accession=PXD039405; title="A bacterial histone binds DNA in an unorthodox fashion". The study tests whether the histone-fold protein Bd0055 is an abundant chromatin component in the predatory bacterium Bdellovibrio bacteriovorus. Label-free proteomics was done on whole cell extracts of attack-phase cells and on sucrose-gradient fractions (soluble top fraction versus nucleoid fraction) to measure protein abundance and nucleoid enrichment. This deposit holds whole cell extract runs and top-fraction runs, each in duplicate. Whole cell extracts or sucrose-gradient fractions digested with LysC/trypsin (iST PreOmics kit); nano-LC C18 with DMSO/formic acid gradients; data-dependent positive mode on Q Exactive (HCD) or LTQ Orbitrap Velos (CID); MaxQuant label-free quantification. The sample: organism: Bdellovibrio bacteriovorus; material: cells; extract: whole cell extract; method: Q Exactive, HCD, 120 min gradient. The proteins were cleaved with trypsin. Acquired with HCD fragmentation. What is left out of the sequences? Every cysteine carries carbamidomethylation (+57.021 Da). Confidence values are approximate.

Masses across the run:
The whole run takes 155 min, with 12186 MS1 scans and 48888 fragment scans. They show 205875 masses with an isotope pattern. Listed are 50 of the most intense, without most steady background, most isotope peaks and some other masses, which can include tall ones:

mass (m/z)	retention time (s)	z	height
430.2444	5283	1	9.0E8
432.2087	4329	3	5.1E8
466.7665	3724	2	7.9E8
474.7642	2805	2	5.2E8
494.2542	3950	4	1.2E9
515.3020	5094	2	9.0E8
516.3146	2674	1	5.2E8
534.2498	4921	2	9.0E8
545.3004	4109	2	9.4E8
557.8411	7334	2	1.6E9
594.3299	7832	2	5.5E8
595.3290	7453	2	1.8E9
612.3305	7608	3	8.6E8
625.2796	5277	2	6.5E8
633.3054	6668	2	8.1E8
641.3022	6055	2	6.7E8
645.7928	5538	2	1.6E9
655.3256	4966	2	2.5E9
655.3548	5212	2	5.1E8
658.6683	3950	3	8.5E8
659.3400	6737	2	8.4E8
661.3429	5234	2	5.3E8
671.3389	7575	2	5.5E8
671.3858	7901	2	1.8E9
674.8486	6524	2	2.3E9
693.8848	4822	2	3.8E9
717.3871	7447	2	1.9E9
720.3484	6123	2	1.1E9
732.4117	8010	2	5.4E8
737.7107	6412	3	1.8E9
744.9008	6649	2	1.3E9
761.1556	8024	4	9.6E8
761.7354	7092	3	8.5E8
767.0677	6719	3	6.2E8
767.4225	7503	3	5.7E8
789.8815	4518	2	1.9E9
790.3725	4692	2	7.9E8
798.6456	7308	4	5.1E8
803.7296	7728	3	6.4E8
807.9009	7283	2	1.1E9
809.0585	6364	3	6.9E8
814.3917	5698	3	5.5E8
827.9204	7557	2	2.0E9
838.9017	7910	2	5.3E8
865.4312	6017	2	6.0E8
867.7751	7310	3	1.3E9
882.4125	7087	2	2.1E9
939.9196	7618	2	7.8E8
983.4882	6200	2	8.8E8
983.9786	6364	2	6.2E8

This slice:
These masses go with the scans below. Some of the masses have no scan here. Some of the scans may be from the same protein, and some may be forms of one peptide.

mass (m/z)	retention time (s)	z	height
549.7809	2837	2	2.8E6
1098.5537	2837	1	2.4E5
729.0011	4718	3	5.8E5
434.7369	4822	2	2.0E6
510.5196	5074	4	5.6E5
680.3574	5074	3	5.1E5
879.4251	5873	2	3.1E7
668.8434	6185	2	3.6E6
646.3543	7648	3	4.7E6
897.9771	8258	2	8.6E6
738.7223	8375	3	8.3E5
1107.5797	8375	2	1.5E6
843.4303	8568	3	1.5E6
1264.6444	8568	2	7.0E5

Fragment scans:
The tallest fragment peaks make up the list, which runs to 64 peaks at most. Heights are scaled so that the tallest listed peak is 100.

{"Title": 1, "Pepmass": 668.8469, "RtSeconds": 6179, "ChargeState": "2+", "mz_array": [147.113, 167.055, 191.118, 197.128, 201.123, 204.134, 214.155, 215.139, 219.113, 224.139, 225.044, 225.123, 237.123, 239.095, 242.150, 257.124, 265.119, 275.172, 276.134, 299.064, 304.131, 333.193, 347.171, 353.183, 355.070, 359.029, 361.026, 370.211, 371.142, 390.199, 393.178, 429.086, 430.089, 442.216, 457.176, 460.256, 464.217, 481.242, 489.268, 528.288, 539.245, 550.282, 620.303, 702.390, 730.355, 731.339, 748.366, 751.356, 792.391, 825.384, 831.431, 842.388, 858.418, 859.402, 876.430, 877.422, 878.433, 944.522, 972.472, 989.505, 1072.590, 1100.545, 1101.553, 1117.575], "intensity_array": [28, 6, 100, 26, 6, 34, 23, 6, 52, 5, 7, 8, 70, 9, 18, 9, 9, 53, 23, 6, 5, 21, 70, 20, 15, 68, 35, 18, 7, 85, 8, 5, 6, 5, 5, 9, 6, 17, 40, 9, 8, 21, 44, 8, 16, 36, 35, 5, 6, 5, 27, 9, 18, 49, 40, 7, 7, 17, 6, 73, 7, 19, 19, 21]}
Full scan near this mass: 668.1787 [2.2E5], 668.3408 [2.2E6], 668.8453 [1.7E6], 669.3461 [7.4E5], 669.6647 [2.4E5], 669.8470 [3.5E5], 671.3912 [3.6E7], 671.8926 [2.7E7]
Matched peaks: y1 at 147.113, y2 at 204.134, y3 at 275.172, y4 at 390.199, y5 at 489.268, y6 at 620.303, y7 at 748.366, y8 at 876.430, y9 at 989.505, y10 at 1117.575, b2 at 219.113, b3 at 347.171, b4 at 460.256, y7-H2O at 730.355, y7-NH3 at 731.339, y8-H2O at 858.418, y8-NH3 at 859.402, y9-NH3 at 972.472, y10-NH3 at 1100.545, y10-H2O²⁺ at 550.282, a2 at 191.118, internal QL-CO at 214.155, internal QL at 242.150, internal QQ at 257.124, internal FQ at 276.134, internal QLQ at 370.211, y10-NH3 isotope at 1101.553
Peptide: AFQLQQMVDAGK via the M+1 peak (90%)
Source protein: histidine kinase (Bd1657, Q6MMH4)
Apparently also in the isolation window: TYQIENAALWK, 2+, precursor 668.85. Ions: b2 at 265.119, y2 at 333.193, b3 at 393.178, y6 at 702.390, y7 at 831.431, y8 at 944.522

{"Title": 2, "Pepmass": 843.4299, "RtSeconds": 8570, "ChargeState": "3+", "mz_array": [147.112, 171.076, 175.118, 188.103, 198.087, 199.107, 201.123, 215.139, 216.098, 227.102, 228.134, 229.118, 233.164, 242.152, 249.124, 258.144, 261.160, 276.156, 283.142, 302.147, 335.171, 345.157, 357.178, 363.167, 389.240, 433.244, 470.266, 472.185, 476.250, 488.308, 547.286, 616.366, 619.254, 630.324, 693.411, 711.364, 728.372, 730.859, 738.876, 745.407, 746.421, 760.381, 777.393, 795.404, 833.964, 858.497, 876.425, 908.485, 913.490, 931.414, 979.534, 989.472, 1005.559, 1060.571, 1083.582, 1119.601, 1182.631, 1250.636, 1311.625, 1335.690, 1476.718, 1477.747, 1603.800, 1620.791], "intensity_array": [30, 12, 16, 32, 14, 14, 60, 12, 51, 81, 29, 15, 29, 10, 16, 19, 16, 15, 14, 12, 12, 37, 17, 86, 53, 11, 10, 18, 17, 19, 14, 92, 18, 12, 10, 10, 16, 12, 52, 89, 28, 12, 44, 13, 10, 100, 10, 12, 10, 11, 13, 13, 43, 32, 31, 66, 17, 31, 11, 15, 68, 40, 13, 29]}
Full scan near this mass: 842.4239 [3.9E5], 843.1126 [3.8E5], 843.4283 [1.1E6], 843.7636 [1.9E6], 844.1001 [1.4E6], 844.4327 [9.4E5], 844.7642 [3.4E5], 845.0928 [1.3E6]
Matched peaks: y1 at 147.112, y2 at 276.156, y3 at 389.240, y4 at 488.308, y6 at 616.366, y7 at 745.407, y8 at 858.497, y9 at 1005.559, y10 at 1119.601, y11 at 1250.636, y13²⁺ at 738.876, y15 at 1620.791, b2 at 216.098, b3 at 363.167, b4 at 476.250, b5 at 547.286, b7 at 795.404, b8 at 908.485, y2-H2O at 258.144, y7-NH3 at 728.372, b2-H2O at 198.087, b3-H2O at 345.157, b6-H2O at 630.324, b7-H2O at 777.393, a2 at 188.103, a3 at 335.171, internal PE-CO at 199.107, internal PE at 227.102, internal GAV at 228.134, internal FI-CO at 233.164, internal TF at 249.124, internal FI at 261.160, internal EGAV at 357.178, internal TFIA at 433.244, internal PEMN at 472.185, internal PEMNF at 619.254
Peptide: NTFIATFIGSPEMNFLEGAVLEK (99%)
Source protein: ABC-type maltose transport, ATP binding protein (malK, Q6MNM2)

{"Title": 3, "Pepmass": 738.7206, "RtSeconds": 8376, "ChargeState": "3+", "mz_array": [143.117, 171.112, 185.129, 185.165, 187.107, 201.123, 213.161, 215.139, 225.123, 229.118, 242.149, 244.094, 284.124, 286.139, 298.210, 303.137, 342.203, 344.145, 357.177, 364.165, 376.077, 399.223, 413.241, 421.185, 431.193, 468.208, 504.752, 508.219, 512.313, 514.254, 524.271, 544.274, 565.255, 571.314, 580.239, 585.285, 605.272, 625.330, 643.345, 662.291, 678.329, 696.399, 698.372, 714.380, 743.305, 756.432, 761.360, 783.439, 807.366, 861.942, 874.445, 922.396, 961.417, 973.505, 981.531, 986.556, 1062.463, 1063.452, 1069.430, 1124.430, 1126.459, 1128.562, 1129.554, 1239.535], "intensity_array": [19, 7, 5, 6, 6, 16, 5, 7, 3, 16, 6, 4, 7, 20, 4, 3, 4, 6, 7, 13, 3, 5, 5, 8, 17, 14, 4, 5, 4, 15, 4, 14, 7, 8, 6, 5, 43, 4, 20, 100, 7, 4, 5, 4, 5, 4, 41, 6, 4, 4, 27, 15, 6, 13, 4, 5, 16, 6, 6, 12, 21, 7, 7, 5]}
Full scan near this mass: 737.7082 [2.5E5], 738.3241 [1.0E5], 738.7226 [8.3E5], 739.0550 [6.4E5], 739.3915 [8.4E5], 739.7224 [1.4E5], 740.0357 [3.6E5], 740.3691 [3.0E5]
Matched peaks: y3 at 364.165, y4 at 421.185, y5 at 508.219, y6 at 605.272, y6²⁺ at 303.137, y7 at 662.291, y8 at 761.360, y9 at 874.445, y10 at 973.505, b2 at 171.112, b3 at 286.139, b4 at 399.223, b5 at 514.254, b7 at 698.372, b11 at 1128.562, y2-NH3 at 187.107, a2 at 143.117, internal IA at 185.129, internal LV-CO at 185.165, internal ID-CO at 201.123, internal LV at 213.161, internal ID at 229.118, internal PGE at 284.124, internal IDL at 342.203, internal DLD at 344.145, internal LDIA at 413.241, internal PGEF at 431.193, internal PGEFL at 544.274, internal PGEFLV at 643.345
Peptide: GIDLDIAPGEFLVLVGPSGCGK (99%)
Source protein: ABC-type maltose transport, ATP binding protein (malK, Q6MNM2)

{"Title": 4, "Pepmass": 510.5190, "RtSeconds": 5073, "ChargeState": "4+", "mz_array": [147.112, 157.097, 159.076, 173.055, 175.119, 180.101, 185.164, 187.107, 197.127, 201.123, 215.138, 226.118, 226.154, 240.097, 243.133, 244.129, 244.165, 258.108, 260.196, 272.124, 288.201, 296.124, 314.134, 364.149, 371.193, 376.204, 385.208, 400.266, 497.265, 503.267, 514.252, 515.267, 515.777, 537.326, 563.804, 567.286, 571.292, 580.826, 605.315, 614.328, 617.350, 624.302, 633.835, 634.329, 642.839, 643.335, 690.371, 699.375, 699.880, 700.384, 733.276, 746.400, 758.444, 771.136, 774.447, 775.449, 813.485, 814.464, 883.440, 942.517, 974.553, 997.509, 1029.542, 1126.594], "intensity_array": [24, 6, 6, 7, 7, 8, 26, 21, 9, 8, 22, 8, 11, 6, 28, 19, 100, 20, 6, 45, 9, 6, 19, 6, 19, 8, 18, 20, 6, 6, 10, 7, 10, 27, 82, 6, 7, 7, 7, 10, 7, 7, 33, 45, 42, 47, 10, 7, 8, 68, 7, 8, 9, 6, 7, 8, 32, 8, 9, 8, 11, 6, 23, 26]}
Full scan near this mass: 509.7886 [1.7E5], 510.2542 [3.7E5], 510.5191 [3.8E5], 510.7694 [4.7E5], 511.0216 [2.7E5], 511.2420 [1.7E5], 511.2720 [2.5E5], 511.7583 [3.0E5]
Matched peaks: y1 at 147.112, y2 at 244.165, y3 at 400.266, y4 at 537.326, y5 at 700.384, y6 at 813.485, y7 at 942.517, y8 at 1029.542, y9 at 1126.594, y9²⁺ at 563.804, y9³⁺ at 376.204, y10²⁺ at 614.328, y11²⁺ at 642.839, y12²⁺ at 699.375, b2 at 173.055, b3 at 272.124, b4 at 385.208, b5 at 514.252, y2-H2O at 226.154, y10-H2O²⁺ at 605.315, y11-H2O²⁺ at 633.835, y11-NH3²⁺ at 634.329, y12-H2O²⁺ at 690.371, b6-H2O at 624.302, a3 at 244.129, internal GV at 157.097, internal GT at 159.076, internal IE-CO at 215.138, internal EQ-H2O at 240.097, internal IE at 243.133, internal EQ at 258.108, internal PSE-H2O at 296.124, internal PSE at 314.134, internal IEQ at 371.193, y11²⁺ isotope at 643.335, y12²⁺ isotope at 699.880
Peptide: DGVIEQIGTPSEIYHRPK (99%)
Source protein: ABC-type maltose transport, ATP binding protein (malK, Q6MNM2)

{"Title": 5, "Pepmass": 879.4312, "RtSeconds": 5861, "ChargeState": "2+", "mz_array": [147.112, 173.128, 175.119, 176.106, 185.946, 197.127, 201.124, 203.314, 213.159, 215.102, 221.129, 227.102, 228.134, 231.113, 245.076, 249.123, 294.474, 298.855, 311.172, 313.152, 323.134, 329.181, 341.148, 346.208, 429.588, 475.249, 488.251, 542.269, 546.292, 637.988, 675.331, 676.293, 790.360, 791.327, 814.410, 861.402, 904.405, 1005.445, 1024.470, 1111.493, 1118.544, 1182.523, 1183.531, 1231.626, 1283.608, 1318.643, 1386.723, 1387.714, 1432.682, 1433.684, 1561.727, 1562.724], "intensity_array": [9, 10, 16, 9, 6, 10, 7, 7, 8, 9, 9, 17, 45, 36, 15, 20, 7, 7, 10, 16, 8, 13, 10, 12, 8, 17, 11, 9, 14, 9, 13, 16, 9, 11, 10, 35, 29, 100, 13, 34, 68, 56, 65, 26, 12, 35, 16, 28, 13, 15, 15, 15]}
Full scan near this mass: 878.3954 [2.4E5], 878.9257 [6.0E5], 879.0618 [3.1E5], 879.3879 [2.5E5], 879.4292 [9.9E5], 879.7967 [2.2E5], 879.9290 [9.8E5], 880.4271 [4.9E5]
Matched peaks: y1 at 175.119, y5 at 676.293, y6 at 791.327, y7 at 904.405, y8 at 1005.445, y9 at 1118.544, y10 at 1231.626, y11 at 1318.643, y12 at 1432.682, y13 at 1561.727, b2 at 197.127, internal PEN-H2O at 323.134, internal PEN at 341.148, y12 isotope at 1433.684, y13 isotope at 1562.724
Peptide: VPENSLITLDEENER (99%)
Source protein: Putative lipoprotein LipL45 (Bd1035, Q6MP32)
Apparently also in the isolation window: FTVQVASYADEAEAQK, 2+, precursor 878.92. Ions: y1 at 147.112, b2 at 249.123, y3 at 346.208, y4 at 475.249, y5 at 546.292, y6 at 675.331, y7 at 790.360, y10 at 1111.493, y11 at 1182.523

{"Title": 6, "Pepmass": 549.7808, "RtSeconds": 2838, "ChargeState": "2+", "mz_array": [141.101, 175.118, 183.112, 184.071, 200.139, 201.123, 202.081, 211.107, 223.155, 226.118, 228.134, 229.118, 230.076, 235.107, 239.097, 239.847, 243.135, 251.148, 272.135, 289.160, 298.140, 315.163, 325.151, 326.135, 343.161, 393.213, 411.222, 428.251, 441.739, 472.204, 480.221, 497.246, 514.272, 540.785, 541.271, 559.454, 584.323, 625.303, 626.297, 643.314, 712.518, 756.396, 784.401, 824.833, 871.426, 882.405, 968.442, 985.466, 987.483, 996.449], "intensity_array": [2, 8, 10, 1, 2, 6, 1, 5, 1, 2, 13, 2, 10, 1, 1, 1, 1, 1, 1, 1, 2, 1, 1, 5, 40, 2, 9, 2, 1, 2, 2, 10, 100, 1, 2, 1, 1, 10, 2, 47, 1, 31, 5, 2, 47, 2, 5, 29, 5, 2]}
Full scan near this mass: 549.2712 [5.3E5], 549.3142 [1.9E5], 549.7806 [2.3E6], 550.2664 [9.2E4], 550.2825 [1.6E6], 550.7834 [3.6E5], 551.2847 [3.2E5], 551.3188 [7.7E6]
Matched peaks: y1 at 175.118, y2 at 289.160, y4 at 514.272, y5 at 643.314, y6 at 756.396, y7 at 871.426, y8 at 985.466, b2 at 228.134, b3 at 343.161, y2-NH3 at 272.135, y4-NH3 at 497.246, y5-H2O at 625.303, y8-NH3 at 968.442, b2-NH3 at 211.107, b3-H2O at 325.151, b3-NH3 at 326.135, a2 at 200.139, a3 at 315.163, precursor-NH3²⁺ at 541.271, internal DI-CO at 201.123, internal ND-CO at 202.081, internal PQ at 226.118, internal DI at 229.118, internal ND at 230.076, internal IE at 243.135, internal NDIE at 472.204
Peptide: INDIEPQNR (99%)
Source protein: ABC-type maltose transport, ATP binding protein (malK, Q6MNM2)

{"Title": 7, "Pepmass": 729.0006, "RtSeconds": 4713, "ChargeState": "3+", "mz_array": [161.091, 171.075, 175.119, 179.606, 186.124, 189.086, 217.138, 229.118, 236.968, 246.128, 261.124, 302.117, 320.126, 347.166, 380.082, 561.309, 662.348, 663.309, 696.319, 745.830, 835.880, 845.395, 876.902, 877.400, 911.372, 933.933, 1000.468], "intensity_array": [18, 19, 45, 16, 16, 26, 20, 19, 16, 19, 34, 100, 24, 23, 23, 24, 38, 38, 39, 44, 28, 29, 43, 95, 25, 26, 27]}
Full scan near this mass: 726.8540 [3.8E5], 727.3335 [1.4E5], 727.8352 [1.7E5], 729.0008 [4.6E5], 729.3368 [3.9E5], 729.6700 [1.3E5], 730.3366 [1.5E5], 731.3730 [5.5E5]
Matched peaks: y1 at 175.119, y3 at 347.166, y5 at 561.309, y6 at 662.348, y13²⁺ at 745.830, y15²⁺ at 876.902, b2 at 189.086, b3 at 320.126, y8-NH3 at 845.395, b2-H2O at 171.075, b3-H2O at 302.117, a2 at 161.091
Peptide: STMIYVTHDQM[Oxidation]EATTLGDR (90%)
Source protein: ABC-type maltose transport, ATP binding protein (malK, Q6MNM2)

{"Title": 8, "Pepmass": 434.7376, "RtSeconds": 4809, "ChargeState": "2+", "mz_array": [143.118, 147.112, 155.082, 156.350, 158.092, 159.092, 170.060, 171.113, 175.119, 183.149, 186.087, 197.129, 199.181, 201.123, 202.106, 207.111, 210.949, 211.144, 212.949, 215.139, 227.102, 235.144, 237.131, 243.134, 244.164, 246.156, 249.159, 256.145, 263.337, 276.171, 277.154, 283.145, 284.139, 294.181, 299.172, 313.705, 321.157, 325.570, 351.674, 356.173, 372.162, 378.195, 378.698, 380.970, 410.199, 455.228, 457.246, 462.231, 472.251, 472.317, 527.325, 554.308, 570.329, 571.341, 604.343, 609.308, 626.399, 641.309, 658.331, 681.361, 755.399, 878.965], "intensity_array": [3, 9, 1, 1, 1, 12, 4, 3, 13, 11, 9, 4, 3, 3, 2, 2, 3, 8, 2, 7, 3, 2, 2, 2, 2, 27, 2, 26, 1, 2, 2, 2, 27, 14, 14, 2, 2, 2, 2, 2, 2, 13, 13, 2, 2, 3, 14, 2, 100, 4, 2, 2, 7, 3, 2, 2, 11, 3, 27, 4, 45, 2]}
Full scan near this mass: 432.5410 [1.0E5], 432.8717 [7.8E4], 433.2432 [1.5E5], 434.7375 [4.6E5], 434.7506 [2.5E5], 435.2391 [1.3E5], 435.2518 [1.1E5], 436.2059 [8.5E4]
Matched peaks: y1 at 175.119, y2 at 246.156, y4 at 472.251, y5 at 658.331, y6²⁺ at 378.195, b2 at 211.144, y1-NH3 at 158.092, y4-NH3 at 455.228, y5-NH3 at 641.309, y5-NH3²⁺ at 321.157, a2 at 183.149, internal PE at 227.102, internal PW-CO at 256.145, internal PW at 284.139, W immonium at 159.092
Peptide: IPWPEAR (98%)
Source protein: ABC-type maltose transport, ATP binding protein (malK, Q6MNM2)

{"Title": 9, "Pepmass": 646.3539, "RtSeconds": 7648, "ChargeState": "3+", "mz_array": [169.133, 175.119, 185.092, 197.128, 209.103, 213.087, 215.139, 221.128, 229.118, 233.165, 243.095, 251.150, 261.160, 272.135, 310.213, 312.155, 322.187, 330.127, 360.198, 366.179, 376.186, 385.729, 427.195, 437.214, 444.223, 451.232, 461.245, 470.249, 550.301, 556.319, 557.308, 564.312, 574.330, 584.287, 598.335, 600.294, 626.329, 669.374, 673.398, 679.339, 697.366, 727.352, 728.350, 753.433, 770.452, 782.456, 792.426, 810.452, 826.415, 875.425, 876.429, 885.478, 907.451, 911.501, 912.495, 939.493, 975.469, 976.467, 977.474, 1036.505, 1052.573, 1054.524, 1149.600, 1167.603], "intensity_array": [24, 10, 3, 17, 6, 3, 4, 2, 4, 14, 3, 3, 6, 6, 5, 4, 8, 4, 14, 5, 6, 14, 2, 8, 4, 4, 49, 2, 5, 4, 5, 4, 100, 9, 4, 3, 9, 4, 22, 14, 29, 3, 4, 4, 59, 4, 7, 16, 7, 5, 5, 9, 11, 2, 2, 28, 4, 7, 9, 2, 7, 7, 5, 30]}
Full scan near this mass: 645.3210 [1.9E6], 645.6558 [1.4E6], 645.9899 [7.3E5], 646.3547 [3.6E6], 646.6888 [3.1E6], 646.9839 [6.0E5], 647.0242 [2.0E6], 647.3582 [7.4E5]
Matched peaks: y1 at 175.119, y3 at 360.198, y4 at 461.245, y5 at 574.330, y6 at 673.398, y7 at 770.452, y7²⁺ at 385.729, y8 at 885.478, b2 at 261.160, b3 at 376.186, b5 at 626.329, b6 at 697.366, b7 at 810.452, b8 at 939.493, b8²⁺ at 470.249, b9 at 1052.573, b10 at 1167.603, y2-NH3 at 272.135, y4-NH3 at 444.223, y5-H2O at 556.319, y5-NH3 at 557.308, b10-H2O at 1149.600, a2 at 233.165, a5 at 598.335, a6 at 669.374, a7 at 782.456, a8 at 911.501, internal PV-CO at 169.133, internal DP-CO at 185.092, internal PV at 197.128, internal HA at 209.103, internal DP at 213.087, internal LT at 215.139, internal DI at 229.118, internal IH at 251.150, internal PVL at 310.213, internal DPV at 312.155, internal IHA at 322.187, internal DIH at 366.179, internal DIHA at 437.214, internal HAIE at 451.232
Peptide: LFDIHAIEIDPVLTANR (99%)
Source protein: Hydrolase, haloacid dehalogenase-like family (Bd2040, Q6MLH1)

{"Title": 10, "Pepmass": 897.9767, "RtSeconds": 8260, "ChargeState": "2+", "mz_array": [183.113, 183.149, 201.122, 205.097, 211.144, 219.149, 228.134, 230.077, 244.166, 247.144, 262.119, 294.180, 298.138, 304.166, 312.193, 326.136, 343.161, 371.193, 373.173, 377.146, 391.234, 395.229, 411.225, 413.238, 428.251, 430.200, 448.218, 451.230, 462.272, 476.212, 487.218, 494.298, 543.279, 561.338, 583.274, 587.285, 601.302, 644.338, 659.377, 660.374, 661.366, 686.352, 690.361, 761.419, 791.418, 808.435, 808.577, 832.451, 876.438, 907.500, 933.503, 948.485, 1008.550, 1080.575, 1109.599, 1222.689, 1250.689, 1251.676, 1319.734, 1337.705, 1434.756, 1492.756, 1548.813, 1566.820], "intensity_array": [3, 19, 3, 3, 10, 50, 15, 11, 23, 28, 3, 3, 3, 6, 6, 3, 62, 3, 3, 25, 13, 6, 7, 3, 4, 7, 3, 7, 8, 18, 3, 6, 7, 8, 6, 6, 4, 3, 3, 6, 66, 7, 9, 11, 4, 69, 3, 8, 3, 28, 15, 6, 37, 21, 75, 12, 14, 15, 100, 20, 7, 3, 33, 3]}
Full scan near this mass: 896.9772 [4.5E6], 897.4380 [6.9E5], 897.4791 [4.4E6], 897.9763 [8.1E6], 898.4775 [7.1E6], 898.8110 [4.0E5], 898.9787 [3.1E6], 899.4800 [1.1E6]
Matched peaks: y3 at 451.230, y5 at 661.366, y6 at 808.435, y7 at 907.500, y8 at 1008.550, y9 at 1109.599, y10 at 1222.689, y11 at 1319.734, y11²⁺ at 660.374, y12 at 1434.756, y14 at 1548.813, b2 at 247.144, b3 at 304.166, b5 at 476.212, b7 at 686.352, y5-NH3 at 644.338, a2 at 219.149, a5 at 448.218, internal TV-H2O at 183.113, internal PI-CO at 183.149, internal TV at 201.122, internal FG at 205.097, internal PI at 211.144, internal GGD at 230.077, internal FGG at 262.119, internal PIT-H2O at 294.180, internal PIT at 312.193, internal FGGD at 377.146, internal PITT at 413.238, internal PITTVF at 659.377
Peptide: VFGGDPITTVFPLRFE (99%)
Source protein: Putative lipoprotein LipL45 (Bd1035, Q6MP32)

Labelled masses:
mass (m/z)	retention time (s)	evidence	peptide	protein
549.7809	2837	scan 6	INDIEPQNR	malK
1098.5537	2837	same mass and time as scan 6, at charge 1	INDIEPQNR	malK
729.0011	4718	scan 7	STMIYVTHDQM[Oxidation]EATTLGDR	malK
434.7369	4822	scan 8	IPWPEAR	malK
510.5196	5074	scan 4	DGVIEQIGTPSEIYHRPK	malK
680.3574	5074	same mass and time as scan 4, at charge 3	DGVIEQIGTPSEIYHRPK	malK
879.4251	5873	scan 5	VPENSLITLDEENER	Putative lipoprotein LipL45 (Q6MP32)
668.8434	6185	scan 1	AFQLQQMVDAGK via the M+1 peak	histidine kinase (Q6MMH4)
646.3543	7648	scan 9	LFDIHAIEIDPVLTANR	Hydrolase, haloacid dehalogenase-like family (Q6MLH1)
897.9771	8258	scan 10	VFGGDPITTVFPLRFE	Putative lipoprotein LipL45 (Q6MP32)
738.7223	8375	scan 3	GIDLDIAPGEFLVLVGPSGCGK	malK
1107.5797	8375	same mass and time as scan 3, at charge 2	GIDLDIAPGEFLVLVGPSGCGK	malK
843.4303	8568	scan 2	NTFIATFIGSPEMNFLEGAVLEK	malK
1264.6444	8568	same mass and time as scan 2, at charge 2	NTFIATFIGSPEMNFLEGAVLEK	malK

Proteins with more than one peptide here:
- Scans 2, 3, 4, 6, 7 and 8: 6 peptides of ABC-type maltose transport, ATP binding protein (malK, Q6MNM2). These scans cover residues 21-42, 67-75, 185-203 and 209-256 of its 347 residues.
- Scans 5 and 10: 2 peptides of Putative lipoprotein LipL45 (Bd1035, Q6MP32). These scans cover residues 94-108 and 251-266 of its 266 residues.